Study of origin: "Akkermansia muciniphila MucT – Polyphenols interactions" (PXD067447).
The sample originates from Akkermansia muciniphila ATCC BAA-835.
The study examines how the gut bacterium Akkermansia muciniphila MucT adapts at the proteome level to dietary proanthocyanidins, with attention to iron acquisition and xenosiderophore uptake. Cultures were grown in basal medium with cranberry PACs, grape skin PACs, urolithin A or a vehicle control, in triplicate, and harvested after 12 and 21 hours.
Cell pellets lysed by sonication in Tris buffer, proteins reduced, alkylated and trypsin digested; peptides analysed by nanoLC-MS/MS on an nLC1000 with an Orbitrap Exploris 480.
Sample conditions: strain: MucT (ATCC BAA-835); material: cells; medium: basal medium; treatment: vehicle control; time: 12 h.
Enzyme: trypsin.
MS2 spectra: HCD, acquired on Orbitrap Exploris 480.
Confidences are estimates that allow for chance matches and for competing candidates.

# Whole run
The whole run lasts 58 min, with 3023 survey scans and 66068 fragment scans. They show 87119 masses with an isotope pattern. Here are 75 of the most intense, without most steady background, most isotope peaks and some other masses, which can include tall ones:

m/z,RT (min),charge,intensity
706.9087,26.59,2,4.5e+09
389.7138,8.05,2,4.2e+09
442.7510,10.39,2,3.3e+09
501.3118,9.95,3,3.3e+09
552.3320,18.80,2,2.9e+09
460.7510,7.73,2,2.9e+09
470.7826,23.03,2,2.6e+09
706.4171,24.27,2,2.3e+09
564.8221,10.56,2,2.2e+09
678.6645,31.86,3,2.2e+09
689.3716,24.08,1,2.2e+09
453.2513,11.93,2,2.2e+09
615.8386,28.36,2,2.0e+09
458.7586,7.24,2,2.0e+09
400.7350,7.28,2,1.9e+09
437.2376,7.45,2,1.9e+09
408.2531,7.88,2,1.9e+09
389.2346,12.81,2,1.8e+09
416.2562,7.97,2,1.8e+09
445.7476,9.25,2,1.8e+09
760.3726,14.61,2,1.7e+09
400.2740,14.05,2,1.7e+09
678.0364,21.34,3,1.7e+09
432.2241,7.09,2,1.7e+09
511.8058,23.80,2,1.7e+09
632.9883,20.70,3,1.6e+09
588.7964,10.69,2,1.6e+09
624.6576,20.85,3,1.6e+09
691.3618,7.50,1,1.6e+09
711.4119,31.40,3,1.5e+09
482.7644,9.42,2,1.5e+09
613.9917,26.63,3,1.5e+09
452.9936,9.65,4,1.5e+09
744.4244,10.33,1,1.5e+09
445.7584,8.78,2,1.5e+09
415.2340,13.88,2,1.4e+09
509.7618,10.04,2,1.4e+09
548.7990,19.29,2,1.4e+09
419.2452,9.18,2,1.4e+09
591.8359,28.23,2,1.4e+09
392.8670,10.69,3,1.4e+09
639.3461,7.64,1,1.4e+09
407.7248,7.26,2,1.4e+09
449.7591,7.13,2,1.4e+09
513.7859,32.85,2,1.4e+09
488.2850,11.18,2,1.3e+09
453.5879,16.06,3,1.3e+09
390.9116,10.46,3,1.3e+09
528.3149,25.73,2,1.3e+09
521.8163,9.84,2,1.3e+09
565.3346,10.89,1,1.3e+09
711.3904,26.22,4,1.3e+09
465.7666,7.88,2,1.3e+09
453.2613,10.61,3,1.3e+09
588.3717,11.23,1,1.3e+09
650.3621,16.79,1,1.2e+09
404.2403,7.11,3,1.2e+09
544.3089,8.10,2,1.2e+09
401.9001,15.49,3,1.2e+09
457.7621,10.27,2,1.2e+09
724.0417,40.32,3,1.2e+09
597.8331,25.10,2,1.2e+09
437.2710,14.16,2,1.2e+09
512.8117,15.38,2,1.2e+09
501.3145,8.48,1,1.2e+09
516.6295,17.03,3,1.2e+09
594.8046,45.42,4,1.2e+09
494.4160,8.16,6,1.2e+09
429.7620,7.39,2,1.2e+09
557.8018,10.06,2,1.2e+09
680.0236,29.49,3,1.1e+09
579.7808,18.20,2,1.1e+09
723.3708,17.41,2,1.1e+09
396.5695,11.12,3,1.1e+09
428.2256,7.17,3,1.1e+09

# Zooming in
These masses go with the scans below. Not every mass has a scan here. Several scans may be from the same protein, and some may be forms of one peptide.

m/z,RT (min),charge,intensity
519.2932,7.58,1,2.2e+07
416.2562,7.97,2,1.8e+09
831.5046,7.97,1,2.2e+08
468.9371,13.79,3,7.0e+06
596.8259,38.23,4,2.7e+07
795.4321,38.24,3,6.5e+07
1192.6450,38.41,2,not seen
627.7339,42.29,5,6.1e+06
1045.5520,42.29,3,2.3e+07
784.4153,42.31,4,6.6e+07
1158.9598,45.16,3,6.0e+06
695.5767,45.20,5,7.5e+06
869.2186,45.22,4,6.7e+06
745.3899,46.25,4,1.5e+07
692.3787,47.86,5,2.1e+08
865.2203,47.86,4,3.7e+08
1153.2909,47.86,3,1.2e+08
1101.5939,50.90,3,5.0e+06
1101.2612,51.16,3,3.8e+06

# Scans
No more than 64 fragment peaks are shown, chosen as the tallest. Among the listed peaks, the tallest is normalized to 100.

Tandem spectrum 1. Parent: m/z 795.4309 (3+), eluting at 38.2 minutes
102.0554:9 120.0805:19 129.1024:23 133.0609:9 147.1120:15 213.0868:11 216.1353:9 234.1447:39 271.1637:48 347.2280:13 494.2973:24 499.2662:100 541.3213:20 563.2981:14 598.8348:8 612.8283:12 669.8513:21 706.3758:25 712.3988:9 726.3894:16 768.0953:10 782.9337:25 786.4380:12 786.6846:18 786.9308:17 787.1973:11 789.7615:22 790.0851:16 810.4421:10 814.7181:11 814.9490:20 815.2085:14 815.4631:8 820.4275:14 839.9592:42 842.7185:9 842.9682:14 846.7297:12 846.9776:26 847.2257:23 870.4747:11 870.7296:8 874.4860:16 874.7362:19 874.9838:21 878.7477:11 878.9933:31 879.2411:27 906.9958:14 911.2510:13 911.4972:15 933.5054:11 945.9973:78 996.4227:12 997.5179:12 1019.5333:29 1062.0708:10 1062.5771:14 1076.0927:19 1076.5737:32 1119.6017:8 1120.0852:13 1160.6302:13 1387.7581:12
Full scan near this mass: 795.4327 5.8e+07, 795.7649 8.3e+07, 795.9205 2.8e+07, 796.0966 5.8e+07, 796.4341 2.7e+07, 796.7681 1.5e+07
Candidate: RRLDIPMDQVNLLNPDFLSK
Confidence: 99%
Not ruled out: none found
Assignments: 120.08 (immonium F); 129.10 (y1-H2O); 147.11 (y1); 213.09 (int PD); 216.14 (y2-H2O); 234.14 (y2); 271.16 (b4(2+)); 347.23 (y3); 494.30 (y4); 499.27 (b8(2+)); 541.32 (b4); 563.30 (b9(2+)); 612.83 (b10(2+)); 669.85 (b11(2+)); 706.38 (y6); 726.39 (b12(2+)); 782.93 (b13(2+)); 789.76 (parent-NH3(3+)); 820.43 (y7); 839.96 (b14(2+)); 933.51 (y8); 946.00 (b16(2+)); 997.52 (b8); 1019.53 (b17(2+)); 1119.60 (b19(2+)); 1160.63 (y10); 1387.76 (y12)

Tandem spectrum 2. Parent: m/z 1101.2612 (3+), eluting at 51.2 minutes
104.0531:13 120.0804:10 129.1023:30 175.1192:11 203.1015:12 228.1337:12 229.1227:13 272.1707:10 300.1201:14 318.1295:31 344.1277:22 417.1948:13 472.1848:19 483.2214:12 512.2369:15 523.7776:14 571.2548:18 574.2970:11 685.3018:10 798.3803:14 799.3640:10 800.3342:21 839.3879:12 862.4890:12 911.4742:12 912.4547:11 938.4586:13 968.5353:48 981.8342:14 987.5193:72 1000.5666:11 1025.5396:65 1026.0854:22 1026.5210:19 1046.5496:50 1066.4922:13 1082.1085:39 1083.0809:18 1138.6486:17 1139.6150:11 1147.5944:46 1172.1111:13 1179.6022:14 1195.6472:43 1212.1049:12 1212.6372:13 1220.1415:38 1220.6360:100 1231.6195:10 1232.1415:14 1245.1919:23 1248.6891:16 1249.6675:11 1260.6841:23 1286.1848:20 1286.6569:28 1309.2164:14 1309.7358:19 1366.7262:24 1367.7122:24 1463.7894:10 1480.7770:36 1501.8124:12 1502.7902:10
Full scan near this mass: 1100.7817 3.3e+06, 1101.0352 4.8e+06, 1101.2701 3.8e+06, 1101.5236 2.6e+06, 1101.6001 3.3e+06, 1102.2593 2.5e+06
Candidate: LDIPMDQVNLLNPDFLSKFTSETGKILPR
Confidence: 99%
Not ruled out: none found
Assignments: 104.05 (immonium M); 120.08 (immonium F); 175.12 (y1); 229.12 (b2); 272.17 (y2); 300.12 (int TSE-H2O); 318.13 (int TSE); 344.13 (int PMD); 472.18 (int PMDQ); 571.25 (int PMDQV); 685.30 (int PMDQVN); 862.49 (y15(2+)); 911.47 (y16-NH3(2+)); 912.45 (b8); 968.54 (y17(2+)); 987.52 (y26(3+)); 1000.57 (y9); 1025.54 (y18(2+)); 1082.11 (y19(2+)); 1138.65 (y20(2+)); 1195.65 (y21(2+)); 1245.19 (y22(2+)); 1248.69 (y11); 1309.22 (y23(2+)); 1366.73 (b12); 1480.78 (y26(2+))

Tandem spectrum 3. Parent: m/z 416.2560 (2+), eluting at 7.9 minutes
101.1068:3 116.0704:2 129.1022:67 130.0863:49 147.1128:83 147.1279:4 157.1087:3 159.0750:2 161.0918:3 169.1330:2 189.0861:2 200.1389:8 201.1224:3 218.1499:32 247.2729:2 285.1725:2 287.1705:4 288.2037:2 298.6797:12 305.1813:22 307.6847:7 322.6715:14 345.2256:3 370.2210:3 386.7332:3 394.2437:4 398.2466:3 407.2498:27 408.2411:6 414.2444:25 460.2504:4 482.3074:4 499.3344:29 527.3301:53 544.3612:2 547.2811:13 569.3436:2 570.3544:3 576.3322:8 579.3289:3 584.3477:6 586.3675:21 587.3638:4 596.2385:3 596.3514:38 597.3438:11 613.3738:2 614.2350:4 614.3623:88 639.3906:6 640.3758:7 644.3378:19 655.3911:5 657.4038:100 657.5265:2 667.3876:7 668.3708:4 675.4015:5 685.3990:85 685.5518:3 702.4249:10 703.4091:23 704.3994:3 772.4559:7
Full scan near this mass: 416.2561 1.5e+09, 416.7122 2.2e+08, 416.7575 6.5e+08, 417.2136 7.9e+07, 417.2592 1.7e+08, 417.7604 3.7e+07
Candidate: RVTGLSAK
Confidence: 99%
Not ruled out: none found
Assignments: 101.11 (immonium K); 129.10 (y1-H2O); 130.09 (y1-NH3); 147.11 (y1); 159.08 (int TG); 200.14 (y2-H2O); 201.12 (y2-NH3); 218.15 (y2); 287.17 (y3-H2O); 298.68 (b6-H2O(2+)); 305.18 (y3); 307.68 (b6(2+)); 407.25 (parent-H2O(2+)); 414.24 (b4); 499.33 (a5); 527.33 (b5); 576.33 (y6); 586.37 (a6); 596.35 (b6-H2O); 614.36 (b6); 657.40 (a7); 667.39 (b7-H2O); 668.37 (b7-NH3); 675.40 (y7); 685.40 (b7)
Apparently also in the isolation window: STPSDVAR, 2+, precursor 416.71. Ions: 189.09 (b2); 345.23 (y3); 460.25 (y4); 547.28 (y5); 644.34 (y6)

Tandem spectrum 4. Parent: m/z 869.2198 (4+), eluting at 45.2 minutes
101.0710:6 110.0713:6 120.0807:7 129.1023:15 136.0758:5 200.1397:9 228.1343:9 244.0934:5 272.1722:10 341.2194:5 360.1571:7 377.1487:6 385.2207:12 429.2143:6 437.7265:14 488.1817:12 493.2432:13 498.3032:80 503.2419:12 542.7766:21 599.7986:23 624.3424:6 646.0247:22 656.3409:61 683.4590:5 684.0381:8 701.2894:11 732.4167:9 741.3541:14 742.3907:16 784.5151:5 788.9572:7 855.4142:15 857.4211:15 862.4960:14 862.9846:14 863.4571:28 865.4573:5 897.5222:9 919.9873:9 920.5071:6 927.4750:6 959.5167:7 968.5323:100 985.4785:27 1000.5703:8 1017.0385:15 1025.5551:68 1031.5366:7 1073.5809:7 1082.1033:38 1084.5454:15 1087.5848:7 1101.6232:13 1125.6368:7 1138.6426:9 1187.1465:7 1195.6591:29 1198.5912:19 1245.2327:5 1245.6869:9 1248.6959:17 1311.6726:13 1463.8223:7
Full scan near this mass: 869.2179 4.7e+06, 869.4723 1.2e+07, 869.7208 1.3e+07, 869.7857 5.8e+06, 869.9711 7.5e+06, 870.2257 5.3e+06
Relative to scan 2, the neutral mass is about 172.09 Da heavier. Recurring here: that scan's y9, y11, y15(2+), y17(2+), y18(2+), y19(2+), y20(2+) and y21(2+). Moved by the same mass: that scan's b8 to 1084.55 (b9 here).
Candidate: RLDIPM(+15.99)DQVNLLNPDFLSKFTSETGKILPR
Confidence: 99%
Not ruled out: none found
Assignments: 101.07 (immonium Q); 120.08 (immonium F); 200.14 (int QV-CO); 228.13 (int QV); 244.09 (int DQ); 272.17 (y2); 341.22 (int NLL); 360.16 (int PDF); 385.22 (b3); 429.21 (b7(2+)); 488.18 (int PM(+15.99)DQ); 493.24 (b8(2+)); 498.30 (b4); 542.78 (b9(2+)); 599.80 (b10(2+)); 646.02 (y17(3+)); 656.34 (b11(2+)); 683.46 (y6); 684.04 (y18(3+)); 701.29 (int PM(+15.99)DQVN); 732.42 (y13(2+)); 742.39 (b6); 788.96 (y14(2+)); 857.42 (b7); 862.50 (y15(2+)); 959.52 (y17-H2O(2+)); 968.53 (y17(2+)); 985.48 (b8); 1000.57 (y9); 1017.04 (y18-NH3(2+)); 1025.56 (y18(2+)); 1073.58 (y19-NH3(2+)); 1082.10 (y19(2+)); 1084.55 (b9); 1101.62 (y10); 1138.64 (y20(2+)); 1187.15 (y21-NH3(2+)); 1195.66 (y21(2+)); 1198.59 (b10); 1248.70 (y11); 1311.67 (b11); 1463.82 (y13)

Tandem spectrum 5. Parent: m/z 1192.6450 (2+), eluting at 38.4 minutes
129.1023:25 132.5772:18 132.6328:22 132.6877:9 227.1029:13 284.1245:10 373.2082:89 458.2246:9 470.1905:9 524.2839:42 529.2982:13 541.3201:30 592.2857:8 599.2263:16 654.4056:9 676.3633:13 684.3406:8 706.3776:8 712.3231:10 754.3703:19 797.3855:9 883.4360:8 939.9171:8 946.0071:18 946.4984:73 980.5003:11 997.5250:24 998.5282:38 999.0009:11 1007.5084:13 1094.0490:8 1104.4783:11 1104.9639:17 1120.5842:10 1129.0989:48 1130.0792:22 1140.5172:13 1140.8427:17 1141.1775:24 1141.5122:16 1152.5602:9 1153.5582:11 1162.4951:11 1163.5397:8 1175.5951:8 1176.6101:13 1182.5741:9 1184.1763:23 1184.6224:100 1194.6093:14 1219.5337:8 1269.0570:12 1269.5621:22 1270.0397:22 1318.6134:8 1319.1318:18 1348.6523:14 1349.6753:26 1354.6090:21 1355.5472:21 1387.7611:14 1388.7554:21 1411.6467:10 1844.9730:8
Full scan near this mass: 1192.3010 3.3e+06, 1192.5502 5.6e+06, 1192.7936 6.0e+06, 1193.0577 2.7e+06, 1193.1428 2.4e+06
The same neutral mass as scan 1, at another charge and at about the same time. Shared peaks include that scan's b4, b8, y6 and y12.
Candidate: RRLDIPMDQVNLLNPDFLSK
Confidence: 90%
Not ruled out: none found
Assignments: 129.10 (y1-H2O); 541.32 (b4); 654.41 (b5); 706.38 (y6); 980.50 (b8-NH3); 997.53 (b8); 1387.76 (y12); 1388.76 (y12 iso1)

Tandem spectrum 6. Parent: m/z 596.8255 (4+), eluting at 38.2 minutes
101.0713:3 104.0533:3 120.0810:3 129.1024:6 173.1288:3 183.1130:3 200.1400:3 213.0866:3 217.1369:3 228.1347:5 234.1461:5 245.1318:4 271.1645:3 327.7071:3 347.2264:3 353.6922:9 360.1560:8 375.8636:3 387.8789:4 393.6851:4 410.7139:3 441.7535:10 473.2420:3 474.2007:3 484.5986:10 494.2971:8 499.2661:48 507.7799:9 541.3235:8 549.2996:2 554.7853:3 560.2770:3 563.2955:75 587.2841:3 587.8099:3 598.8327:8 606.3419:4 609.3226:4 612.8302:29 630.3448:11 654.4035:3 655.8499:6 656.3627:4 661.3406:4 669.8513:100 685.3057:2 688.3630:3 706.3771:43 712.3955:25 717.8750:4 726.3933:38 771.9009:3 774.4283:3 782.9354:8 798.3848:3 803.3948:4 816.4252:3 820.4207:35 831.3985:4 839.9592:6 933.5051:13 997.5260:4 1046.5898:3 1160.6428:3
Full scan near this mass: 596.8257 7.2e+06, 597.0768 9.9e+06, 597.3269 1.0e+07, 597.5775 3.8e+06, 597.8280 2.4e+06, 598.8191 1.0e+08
The same neutral mass as scan 1, in a different charge state and at about the same time. The peaks in common include scan 1's b13(2+), b14(2+), y2, y3, y4, y6, y7 and y8.
Candidate: RRLDIPMDQVNLLNPDFLSK
Confidence: 99%
Not ruled out: none found
Assignments: 101.07 (immonium Q); 104.05 (immonium M); 120.08 (immonium F); 129.10 (y1-H2O); 200.14 (int QV-CO); 213.09 (int PD); 228.13 (int QV); 234.15 (y2); 271.16 (b4(2+)); 327.71 (b5(2+)); 347.23 (y3); 353.69 (y6(2+)); 360.16 (int PDF); 375.86 (b9(3+)); 410.71 (y7(2+)); 441.75 (b7(2+)); 473.24 (int PDFL); 474.20 (int MDQV); 484.60 (b12(3+)); 494.30 (y4); 499.27 (b8(2+)); 541.32 (b4); 554.79 (b9-NH3(2+)); 563.30 (b9(2+)); 609.32 (y5); 612.83 (b10(2+)); 654.40 (b5); 661.34 (b11-NH3(2+)); 669.85 (b11(2+)); 688.36 (y6-H2O); 706.38 (y6); 717.88 (b12-NH3(2+)); 726.39 (b12(2+)); 774.43 (b13-NH3(2+)); 782.94 (b13(2+)); 803.39 (y7-NH3); 820.42 (y7); 839.96 (b14(2+)); 933.51 (y8); 997.53 (b8); 1046.59 (y9)

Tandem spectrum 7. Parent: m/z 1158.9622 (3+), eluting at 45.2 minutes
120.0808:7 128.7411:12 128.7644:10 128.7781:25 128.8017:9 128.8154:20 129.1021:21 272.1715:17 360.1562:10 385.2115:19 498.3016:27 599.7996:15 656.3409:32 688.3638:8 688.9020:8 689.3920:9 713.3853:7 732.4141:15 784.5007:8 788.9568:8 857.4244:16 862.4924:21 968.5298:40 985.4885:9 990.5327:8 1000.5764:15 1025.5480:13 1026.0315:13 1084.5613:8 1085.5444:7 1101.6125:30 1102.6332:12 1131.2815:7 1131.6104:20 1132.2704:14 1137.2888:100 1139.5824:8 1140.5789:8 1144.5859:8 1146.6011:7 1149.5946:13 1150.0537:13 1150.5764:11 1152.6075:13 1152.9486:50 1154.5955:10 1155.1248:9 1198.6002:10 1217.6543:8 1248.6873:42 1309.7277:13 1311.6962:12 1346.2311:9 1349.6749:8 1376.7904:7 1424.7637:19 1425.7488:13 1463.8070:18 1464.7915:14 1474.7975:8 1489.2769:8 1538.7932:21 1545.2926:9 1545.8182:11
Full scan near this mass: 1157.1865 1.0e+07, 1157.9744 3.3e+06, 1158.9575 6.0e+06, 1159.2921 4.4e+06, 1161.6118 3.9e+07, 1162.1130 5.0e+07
Candidate: RLDIPM(+15.99)DQVDLLNPDFLSKFTSETGKILPR
Confidence: 90%
Not ruled out: none found
Assignments: 120.08 (immonium F); 272.17 (y2); 360.16 (int PDF); 498.30 (b4); 688.36 (int PDFLSK); 688.90 (y12(2+)); 713.39 (b12(2+)); 732.41 (y13(2+)); 784.50 (y7); 788.96 (y14(2+)); 857.42 (b7); 862.49 (y15(2+)); 968.53 (y17(2+)); 985.49 (b8); 1000.58 (y9); 1025.55 (y18(2+)); 1084.56 (b9); 1101.61 (y10); 1152.95 (parent-H2O(3+)); 1248.69 (y11); 1309.73 (y23(2+)); 1376.79 (y12); 1425.75 (b12); 1463.81 (y13); 1489.28 (b26(2+)); 1545.82 (b27(2+))

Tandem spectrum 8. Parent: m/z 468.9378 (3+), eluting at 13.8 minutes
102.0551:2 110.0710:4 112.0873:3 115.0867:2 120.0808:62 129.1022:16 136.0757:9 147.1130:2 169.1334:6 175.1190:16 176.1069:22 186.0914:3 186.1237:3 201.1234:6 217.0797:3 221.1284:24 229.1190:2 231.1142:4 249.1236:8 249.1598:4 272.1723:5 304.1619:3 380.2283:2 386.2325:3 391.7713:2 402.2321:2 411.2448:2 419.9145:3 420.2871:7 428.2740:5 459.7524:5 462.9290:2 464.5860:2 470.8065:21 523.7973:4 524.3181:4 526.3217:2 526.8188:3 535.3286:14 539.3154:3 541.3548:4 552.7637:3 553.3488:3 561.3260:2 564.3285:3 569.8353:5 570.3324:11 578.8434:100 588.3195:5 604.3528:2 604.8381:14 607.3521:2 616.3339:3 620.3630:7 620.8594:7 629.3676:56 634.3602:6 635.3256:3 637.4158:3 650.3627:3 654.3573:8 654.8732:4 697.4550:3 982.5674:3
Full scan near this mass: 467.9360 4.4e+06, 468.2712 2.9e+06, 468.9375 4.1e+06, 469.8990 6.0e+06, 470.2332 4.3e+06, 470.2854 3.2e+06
Candidate: FTSETGKILPRR
Confidence: 99%
Not ruled out: none found
Assignments: 102.06 (immonium E); 112.09 (immonium R-NH3); 120.08 (immonium F); 175.12 (y1); 186.12 (int GK); 221.13 (a2); 231.11 (b2-H2O); 249.12 (b2); 386.23 (y10(3+)); 391.77 (y6(2+)); 411.24 (y3-NH3); 419.91 (y11(3+)); 420.29 (y7(2+)); 428.27 (y3); 462.93 (parent-H2O(3+)); 470.81 (y8(2+)); 526.32 (y9-H2O(2+)); 526.82 (y9-NH3(2+)); 535.33 (y9(2+)); 541.35 (y4); 569.84 (y10-H2O(2+)); 570.33 (y10-NH3(2+)); 578.84 (y10(2+)); 620.36 (y11-H2O(2+)); 620.86 (y11-NH3(2+)); 629.37 (y11(2+)); 637.42 (y5-NH3)

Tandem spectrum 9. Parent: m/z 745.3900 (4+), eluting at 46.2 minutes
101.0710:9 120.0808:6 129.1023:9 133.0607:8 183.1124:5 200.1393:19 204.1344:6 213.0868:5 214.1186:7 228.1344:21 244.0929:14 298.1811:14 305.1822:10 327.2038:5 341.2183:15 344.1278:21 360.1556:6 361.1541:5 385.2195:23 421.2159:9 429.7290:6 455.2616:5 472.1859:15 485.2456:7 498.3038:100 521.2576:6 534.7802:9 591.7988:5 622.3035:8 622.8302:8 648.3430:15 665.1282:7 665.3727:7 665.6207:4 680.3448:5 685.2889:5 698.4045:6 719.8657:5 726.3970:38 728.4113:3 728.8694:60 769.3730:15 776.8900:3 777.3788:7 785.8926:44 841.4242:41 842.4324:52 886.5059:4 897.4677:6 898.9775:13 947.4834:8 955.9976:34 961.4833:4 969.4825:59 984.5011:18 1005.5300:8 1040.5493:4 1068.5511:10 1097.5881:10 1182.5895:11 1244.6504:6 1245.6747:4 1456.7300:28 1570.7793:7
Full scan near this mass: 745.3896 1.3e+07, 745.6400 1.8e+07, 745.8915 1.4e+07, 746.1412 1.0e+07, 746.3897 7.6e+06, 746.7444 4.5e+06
Candidate: RLDIPMDQVNLLNPDFLSKFTSETGK
Confidence: 99%
Not ruled out: none found
Assignments: 101.07 (immonium Q); 120.08 (immonium F); 129.10 (y1-H2O); 200.14 (int QV-CO); 204.13 (y2); 213.09 (int PD); 214.12 (int VN); 228.13 (int QV); 244.09 (int DQ); 298.18 (b5(2+)); 305.18 (y3); 327.20 (int VNL); 341.22 (int NLL); 344.13 (int PMD); 360.16 (int PDF); 385.22 (b3); 421.22 (b7(2+)); 455.26 (int QVNL); 472.19 (int PMDQ); 485.25 (b8(2+)); 498.30 (b4); 521.26 (y5); 534.78 (b9(2+)); 591.80 (b10(2+)); 622.30 (y6); 622.83 (y11(2+)); 648.34 (b11(2+)); 680.34 (y12(2+)); 698.40 (a6); 719.87 (y13-H2O(2+)); 726.40 (b6); 728.87 (y13(2+)); 769.37 (y7); 776.89 (y14-H2O(2+)); 777.38 (y14-NH3(2+)); 785.89 (y14(2+)); 841.42 (b7); 842.43 (y15(2+)); 897.47 (y8); 898.98 (y16(2+)); 947.48 (y17-NH3(2+)); 956.00 (y17(2+)); 969.48 (b8); 984.50 (y9); 1005.53 (y18(2+)); 1040.55 (a9); 1068.55 (b9); 1097.59 (y10); 1182.59 (b10); 1244.65 (y11); 1456.73 (y13); 1570.78 (y14)

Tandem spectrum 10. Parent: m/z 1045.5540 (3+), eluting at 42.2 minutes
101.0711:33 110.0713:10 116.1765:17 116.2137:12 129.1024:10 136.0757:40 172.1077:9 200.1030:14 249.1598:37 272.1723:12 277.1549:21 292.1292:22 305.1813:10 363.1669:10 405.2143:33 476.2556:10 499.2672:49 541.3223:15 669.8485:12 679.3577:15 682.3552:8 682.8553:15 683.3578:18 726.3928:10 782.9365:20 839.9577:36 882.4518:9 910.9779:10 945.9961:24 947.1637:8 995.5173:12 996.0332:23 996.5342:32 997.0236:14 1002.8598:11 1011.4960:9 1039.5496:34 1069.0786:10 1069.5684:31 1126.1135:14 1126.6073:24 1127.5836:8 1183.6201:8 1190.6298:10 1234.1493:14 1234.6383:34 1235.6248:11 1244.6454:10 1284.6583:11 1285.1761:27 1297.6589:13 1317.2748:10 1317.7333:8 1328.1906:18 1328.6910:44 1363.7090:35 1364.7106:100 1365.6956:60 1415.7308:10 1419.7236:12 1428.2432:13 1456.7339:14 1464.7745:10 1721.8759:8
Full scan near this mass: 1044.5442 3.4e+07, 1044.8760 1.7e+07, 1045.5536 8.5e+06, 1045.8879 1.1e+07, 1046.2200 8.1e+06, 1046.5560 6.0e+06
Compared with scan 9, the neutral mass is about 156.11 Da heavier. The peaks in common include scan 9's y3, y11 and y13. Shifted by that mass, divided by the ion's charge: scan 9's b3 to 541.32 (b4 here), b7(2+) to 499.27 (b8(2+) here), b10(2+) to 669.85 (b11(2+) here), b11(2+) to 726.39 (b12(2+) here).
Candidate: RRLDIPMDQVNLLNPDFLSKFTSETGK
Confidence: 90%
Not ruled out: none found
Assignments: 101.07 (immonium Q); 129.10 (y1-H2O); 305.18 (y3); 499.27 (b8(2+)); 541.32 (b4); 669.85 (b11(2+)); 726.39 (b12(2+)); 782.94 (b13(2+)); 839.96 (b14(2+)); 946.00 (b16(2+)); 996.53 (y18-H2O(2+)); 997.02 (y18-NH3(2+)); 1039.55 (parent-H2O(3+)); 1069.57 (y19(2+)); 1183.62 (b20(2+)); 1244.65 (y11); 1297.66 (y23(2+)); 1415.73 (b24(2+)); 1456.73 (y13)

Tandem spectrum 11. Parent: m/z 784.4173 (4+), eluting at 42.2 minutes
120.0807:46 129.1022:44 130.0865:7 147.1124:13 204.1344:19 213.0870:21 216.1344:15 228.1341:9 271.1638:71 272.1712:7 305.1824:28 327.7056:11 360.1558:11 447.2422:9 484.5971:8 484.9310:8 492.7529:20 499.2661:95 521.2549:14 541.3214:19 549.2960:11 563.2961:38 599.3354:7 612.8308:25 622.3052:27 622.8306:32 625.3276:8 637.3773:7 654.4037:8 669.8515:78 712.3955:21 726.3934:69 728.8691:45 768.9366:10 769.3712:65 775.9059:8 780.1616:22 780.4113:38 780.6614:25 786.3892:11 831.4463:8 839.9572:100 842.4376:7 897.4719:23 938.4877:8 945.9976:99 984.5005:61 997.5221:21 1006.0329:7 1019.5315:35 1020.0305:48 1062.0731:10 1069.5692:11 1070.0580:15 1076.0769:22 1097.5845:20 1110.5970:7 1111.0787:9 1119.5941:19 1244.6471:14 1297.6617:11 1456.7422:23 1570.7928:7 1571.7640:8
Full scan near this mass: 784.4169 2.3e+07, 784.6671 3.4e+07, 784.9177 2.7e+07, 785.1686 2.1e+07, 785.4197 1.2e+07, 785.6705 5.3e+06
Same neutral mass as scan 10, in a different charge state and at about the same time. Shared peaks include that scan's b12(2+), b14(2+), b16(2+), y3, y11, y13, y19(2+) and y23(2+).
Candidate: RRLDIPMDQVNLLNPDFLSKFTSETGK
Confidence: 99%
Not ruled out: none found
Assignments: 120.08 (immonium F); 129.10 (y1-H2O); 130.09 (y1-NH3); 147.11 (y1); 204.13 (y2); 213.09 (int PD); 216.13 (int SK); 228.13 (int QV); 271.16 (b4(2+)); 305.18 (y3); 327.71 (b5(2+)); 360.16 (int PDF); 484.60 (b12(3+)); 484.93 (b12(3+) iso1); 492.75 (y9(2+)); 499.27 (b8(2+)); 521.25 (y5); 541.32 (b4); 549.30 (y10(2+)); 563.30 (b9(2+)); 612.83 (b10(2+)); 622.31 (y6); 622.83 (y11(2+)); 637.38 (b5-NH3); 654.40 (b5); 669.85 (b11(2+)); 726.39 (b12(2+)); 728.87 (y13(2+)); 769.37 (y7); 780.16 (parent-NH3(4+)); 780.41 (parent-NH3(4+) iso1); 780.66 (parent-NH3(4+) iso2); 831.45 (b14-NH3(2+)); 839.96 (b14(2+)); 842.44 (y15(2+)); 897.47 (y8); 946.00 (b16(2+)); 984.50 (y9); 997.52 (b8); 1019.53 (b17(2+)); 1020.03 (b17(2+) iso1); 1069.57 (y19(2+)); 1076.08 (b18(2+)); 1097.58 (y10); 1111.08 (b19-NH3(2+)); 1119.59 (b19(2+)); 1244.65 (y11); 1297.66 (y23(2+)); 1456.74 (y13)

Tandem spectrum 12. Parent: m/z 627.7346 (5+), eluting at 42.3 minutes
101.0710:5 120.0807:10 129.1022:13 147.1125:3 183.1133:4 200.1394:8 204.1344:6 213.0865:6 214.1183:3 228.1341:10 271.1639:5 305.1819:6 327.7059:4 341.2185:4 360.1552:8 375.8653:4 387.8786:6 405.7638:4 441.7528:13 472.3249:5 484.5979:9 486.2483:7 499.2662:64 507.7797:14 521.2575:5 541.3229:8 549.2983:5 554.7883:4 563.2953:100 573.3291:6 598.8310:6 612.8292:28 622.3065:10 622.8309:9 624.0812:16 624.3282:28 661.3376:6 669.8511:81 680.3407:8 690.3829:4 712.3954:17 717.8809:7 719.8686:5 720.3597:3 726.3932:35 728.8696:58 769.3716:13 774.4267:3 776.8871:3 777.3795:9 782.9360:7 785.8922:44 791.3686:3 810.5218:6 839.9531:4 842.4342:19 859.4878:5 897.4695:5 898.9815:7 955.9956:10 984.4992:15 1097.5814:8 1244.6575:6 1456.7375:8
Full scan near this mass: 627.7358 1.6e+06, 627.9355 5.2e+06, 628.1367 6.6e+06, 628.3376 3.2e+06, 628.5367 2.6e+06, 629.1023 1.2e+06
The same neutral mass as scan 11, in a different charge state and at about the same time. The peaks in common include that scan's y9, y10, y10(2+), y11, y11(2+), y13, y13(2+) and y15(2+).
Candidate: RRLDIPMDQVNLLNPDFLSKFTSETGK
Confidence: 99%
Not ruled out: none found
Assignments: 101.07 (immonium Q); 120.08 (immonium F); 129.10 (y1-H2O); 147.11 (y1); 200.14 (int QV-CO); 204.13 (y2); 213.09 (int PD); 214.12 (int VN); 228.13 (int QV); 271.16 (b4(2+)); 305.18 (y3); 327.71 (b5(2+)); 341.22 (int NLL); 360.16 (int PDF); 375.87 (b9(3+)); 441.75 (b7(2+)); 484.60 (b12(3+)); 486.25 (y13(3+)); 499.27 (b8(2+)); 521.26 (y5); 541.32 (b4); 549.30 (y10(2+)); 563.30 (b9(2+)); 612.83 (b10(2+)); 622.31 (y6); 622.83 (y11(2+)); 624.33 (parent-NH3(5+)); 661.34 (b11-NH3(2+)); 669.85 (b11(2+)); 680.34 (y12(2+)); 717.88 (b12-NH3(2+)); 719.87 (y13-H2O(2+)); 720.36 (y13-NH3(2+)); 726.39 (b12(2+)); 728.87 (y13(2+)); 769.37 (y7); 774.43 (b13-NH3(2+)); 776.89 (y14-H2O(2+)); 777.38 (y14-NH3(2+)); 782.94 (b13(2+)); 785.89 (y14(2+)); 839.95 (b14(2+)); 842.43 (y15(2+)); 897.47 (y8); 898.98 (y16(2+)); 956.00 (y17(2+)); 984.50 (y9); 1097.58 (y10); 1244.66 (y11); 1456.74 (y13)

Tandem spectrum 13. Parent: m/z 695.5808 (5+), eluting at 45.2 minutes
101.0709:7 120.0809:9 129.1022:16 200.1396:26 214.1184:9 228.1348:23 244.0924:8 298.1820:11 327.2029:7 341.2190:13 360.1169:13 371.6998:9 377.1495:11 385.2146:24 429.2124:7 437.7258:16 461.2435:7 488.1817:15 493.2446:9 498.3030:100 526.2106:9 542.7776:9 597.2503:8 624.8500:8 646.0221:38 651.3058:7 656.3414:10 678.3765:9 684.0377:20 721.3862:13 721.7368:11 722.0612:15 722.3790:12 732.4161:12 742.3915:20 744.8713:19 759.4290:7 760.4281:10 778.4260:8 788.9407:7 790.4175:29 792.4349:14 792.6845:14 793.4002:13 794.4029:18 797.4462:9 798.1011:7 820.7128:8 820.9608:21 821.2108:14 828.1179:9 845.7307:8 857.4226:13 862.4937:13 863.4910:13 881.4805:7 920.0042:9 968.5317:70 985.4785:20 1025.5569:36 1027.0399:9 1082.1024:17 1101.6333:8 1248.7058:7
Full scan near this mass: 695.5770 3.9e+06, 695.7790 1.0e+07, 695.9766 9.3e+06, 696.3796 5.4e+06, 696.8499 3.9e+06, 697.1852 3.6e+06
Same neutral mass as scan 4, at another charge and at about the same time. Recurring here: scan 4's y11, y13(2+), y15(2+), y17(2+), y17(3+), y18(2+), y18(3+) and y19(2+).
Candidate: RLDIPM(+15.99)DQVNLLNPDFLSKFTSETGKILPR
Confidence: 90%
Not ruled out: none found
Assignments: 101.07 (immonium Q); 120.08 (immonium F); 200.14 (int QV-CO); 214.12 (int VN); 228.13 (int QV); 244.09 (int DQ); 298.18 (b5(2+)); 327.20 (int VNL); 341.22 (int NLL); 371.70 (b6(2+)); 385.21 (b3); 429.21 (b7(2+)); 488.18 (int PM(+15.99)DQ); 493.24 (b8(2+)); 498.30 (b4); 542.78 (b9(2+)); 624.85 (y11(2+)); 646.02 (y17(3+)); 656.34 (b11(2+)); 684.04 (y18(3+)); 721.74 (y19(3+)); 732.42 (y13(2+)); 742.39 (b6); 759.43 (y20(3+)); 797.45 (y21(3+)); 857.42 (b7); 862.49 (y15(2+)); 920.00 (y16(2+)); 968.53 (y17(2+)); 985.48 (b8); 1025.56 (y18(2+)); 1082.10 (y19(2+)); 1101.63 (y10); 1248.71 (y11)

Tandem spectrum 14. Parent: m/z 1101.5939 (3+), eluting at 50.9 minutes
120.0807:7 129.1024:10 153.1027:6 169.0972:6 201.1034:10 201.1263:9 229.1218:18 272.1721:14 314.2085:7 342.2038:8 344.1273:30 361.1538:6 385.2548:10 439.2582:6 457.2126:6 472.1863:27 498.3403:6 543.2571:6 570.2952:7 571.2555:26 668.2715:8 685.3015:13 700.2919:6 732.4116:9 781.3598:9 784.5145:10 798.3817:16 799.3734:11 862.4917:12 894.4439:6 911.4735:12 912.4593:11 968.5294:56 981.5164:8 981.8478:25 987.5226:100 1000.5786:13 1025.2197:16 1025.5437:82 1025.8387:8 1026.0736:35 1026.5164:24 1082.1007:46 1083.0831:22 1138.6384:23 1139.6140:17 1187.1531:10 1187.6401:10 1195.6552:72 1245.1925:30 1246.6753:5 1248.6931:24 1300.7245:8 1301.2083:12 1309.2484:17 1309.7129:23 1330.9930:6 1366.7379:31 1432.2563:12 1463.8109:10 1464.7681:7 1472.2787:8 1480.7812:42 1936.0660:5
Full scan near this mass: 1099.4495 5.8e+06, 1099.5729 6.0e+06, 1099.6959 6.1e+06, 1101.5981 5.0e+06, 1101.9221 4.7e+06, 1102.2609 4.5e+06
Candidate: LDIPMDQVNLLNPDFLSKFTSETGKILPR isolated at M+1
Confidence: 90%
Not ruled out: none found
Assignments: 120.08 (immonium F); 201.13 (a2); 229.12 (b2); 272.17 (y2); 314.21 (a3); 342.20 (b3); 344.13 (int PMD); 385.25 (y3); 439.26 (b4); 457.21 (int DIPM); 472.19 (int PMDQ); 498.34 (y4); 570.30 (b5); 571.26 (int PMDQV); 685.30 (int PMDQVN); 732.41 (y13(2+)); 784.51 (y7); 862.49 (y15(2+)); 894.44 (b8-H2O); 912.46 (b8); 968.53 (y17(2+)); 987.52 (y26(3+)); 1000.58 (y9); 1025.22 (y27(3+)); 1025.54 (y18(2+)); 1082.10 (y19(2+)); 1138.64 (y20(2+)); 1187.15 (y21-NH3(2+)); 1195.66 (y21(2+)); 1245.19 (y22(2+)); 1248.69 (y11); 1300.72 (y23-NH3(2+)); 1366.74 (y24(2+)); 1432.26 (y25(2+)); 1463.81 (y13); 1472.28 (y26-NH3(2+)); 1480.78 (y26(2+)); 1936.07 (y17)

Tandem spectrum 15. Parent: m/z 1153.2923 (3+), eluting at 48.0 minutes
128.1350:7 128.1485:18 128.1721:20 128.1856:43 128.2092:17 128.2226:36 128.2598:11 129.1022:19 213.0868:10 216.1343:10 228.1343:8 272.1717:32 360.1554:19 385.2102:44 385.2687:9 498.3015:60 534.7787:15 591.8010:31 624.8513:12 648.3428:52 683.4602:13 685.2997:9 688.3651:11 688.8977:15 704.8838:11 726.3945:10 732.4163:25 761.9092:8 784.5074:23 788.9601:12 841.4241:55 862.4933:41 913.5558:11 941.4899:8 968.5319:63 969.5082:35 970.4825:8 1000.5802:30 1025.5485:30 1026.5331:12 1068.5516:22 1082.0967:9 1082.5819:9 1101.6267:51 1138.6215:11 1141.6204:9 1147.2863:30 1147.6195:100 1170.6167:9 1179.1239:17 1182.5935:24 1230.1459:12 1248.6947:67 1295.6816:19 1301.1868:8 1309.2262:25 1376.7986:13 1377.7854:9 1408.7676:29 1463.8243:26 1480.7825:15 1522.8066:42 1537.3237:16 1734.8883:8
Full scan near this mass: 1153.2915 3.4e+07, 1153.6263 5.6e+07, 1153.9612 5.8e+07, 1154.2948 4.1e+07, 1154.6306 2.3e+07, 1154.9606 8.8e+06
Relative to scan 4, this peptide measures about 16.00 Da lighter. Recurring here: that scan's y11, y13, y13(2+), y14(2+), y15(2+), y17(2+), y18(2+) and y19(2+). Moved by the same mass, divided by the ion's charge: that scan's b6 to 726.39, b7 to 841.42, b9 to 1068.55, b9(2+) to 534.78, b10 to 1182.59.
Candidate: RLDIPMDQVNLLNPDFLSKFTSETGKILPR
Confidence: 99%
Not ruled out: none found
Assignments: 213.09 (int PD); 216.13 (int SK); 228.13 (int QV); 272.17 (y2); 360.16 (int PDF); 498.30 (b4); 534.78 (b9(2+)); 591.80 (b10(2+)); 624.85 (y11(2+)); 648.34 (b11(2+)); 683.46 (y6); 685.30 (int PMDQVN); 688.37 (int PDFLSK); 688.90 (y12(2+)); 704.88 (b12(2+)); 726.39 (b6); 732.42 (y13(2+)); 761.91 (b13(2+)); 784.51 (y7); 788.96 (y14(2+)); 841.42 (b7); 862.49 (y15(2+)); 913.56 (y8); 941.49 (b16(2+)); 968.53 (y17(2+)); 1000.58 (y9); 1025.55 (y18(2+)); 1068.55 (b9); 1082.10 (y19(2+)); 1101.63 (y10); 1147.29 (parent-H2O(3+)); 1147.62 (parent-NH3(3+)); 1170.62 (b20-NH3(2+)); 1179.12 (b20(2+)); 1182.59 (b10); 1248.69 (y11); 1295.68 (b11); 1309.23 (y23(2+)); 1376.80 (y12); 1408.77 (b12); 1463.82 (y13); 1480.78 (b26(2+)); 1522.81 (b13); 1537.32 (b27(2+)); 1734.89 (b15)

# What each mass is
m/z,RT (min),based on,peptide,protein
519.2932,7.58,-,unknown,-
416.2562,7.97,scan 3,RVTGLSAK,Small ribosomal subunit protein bS18 (B2ULP5)
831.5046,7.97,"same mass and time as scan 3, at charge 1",RVTGLSAK,Small ribosomal subunit protein bS18 (B2ULP5)
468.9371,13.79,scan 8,FTSETGKILPRR,Small ribosomal subunit protein bS18 (B2ULP5)
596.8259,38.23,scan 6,RRLDIPMDQVNLLNPDFLSK,Small ribosomal subunit protein bS18 (B2ULP5)
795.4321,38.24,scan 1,RRLDIPMDQVNLLNPDFLSK,Small ribosomal subunit protein bS18 (B2ULP5)
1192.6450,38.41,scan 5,RRLDIPMDQVNLLNPDFLSK,Small ribosomal subunit protein bS18 (B2ULP5)
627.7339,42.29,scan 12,RRLDIPMDQVNLLNPDFLSKFTSETGK,Small ribosomal subunit protein bS18 (B2ULP5)
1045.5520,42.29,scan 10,RRLDIPMDQVNLLNPDFLSKFTSETGK,Small ribosomal subunit protein bS18 (B2ULP5)
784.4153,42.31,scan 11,RRLDIPMDQVNLLNPDFLSKFTSETGK,Small ribosomal subunit protein bS18 (B2ULP5)
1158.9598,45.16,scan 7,RLDIPM(+15.99)DQVDLLNPDFLSKFTSETGKILPR,Small ribosomal subunit protein bS18 (B2ULP5) (or a close relative)
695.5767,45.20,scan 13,RLDIPM(+15.99)DQVNLLNPDFLSKFTSETGKILPR,Small ribosomal subunit protein bS18 (B2ULP5)
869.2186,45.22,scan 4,RLDIPM(+15.99)DQVNLLNPDFLSKFTSETGKILPR,Small ribosomal subunit protein bS18 (B2ULP5)
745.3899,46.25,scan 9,RLDIPMDQVNLLNPDFLSKFTSETGK,Small ribosomal subunit protein bS18 (B2ULP5)
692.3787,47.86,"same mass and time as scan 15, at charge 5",RLDIPMDQVNLLNPDFLSKFTSETGKILPR,Small ribosomal subunit protein bS18 (B2ULP5)
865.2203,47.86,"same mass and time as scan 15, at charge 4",RLDIPMDQVNLLNPDFLSKFTSETGKILPR,Small ribosomal subunit protein bS18 (B2ULP5)
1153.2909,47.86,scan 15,RLDIPMDQVNLLNPDFLSKFTSETGKILPR,Small ribosomal subunit protein bS18 (B2ULP5)
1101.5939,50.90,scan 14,LDIPMDQVNLLNPDFLSKFTSETGKILPR isolated at M+1,Small ribosomal subunit protein bS18 (B2ULP5)
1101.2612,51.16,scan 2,LDIPMDQVNLLNPDFLSKFTSETGKILPR,Small ribosomal subunit protein bS18 (B2ULP5)

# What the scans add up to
- Scans 1, 2, 3, 4, 5, 6, 7, 8, 9, 10, 11, 12, 13, 14 and 15: 8 peptides of Small ribosomal subunit protein bS18 (Amuc_0094, B2ULP5). These scans cover residues 24-62 of its 81 residues. 1 of the peptides could also come from a close relative.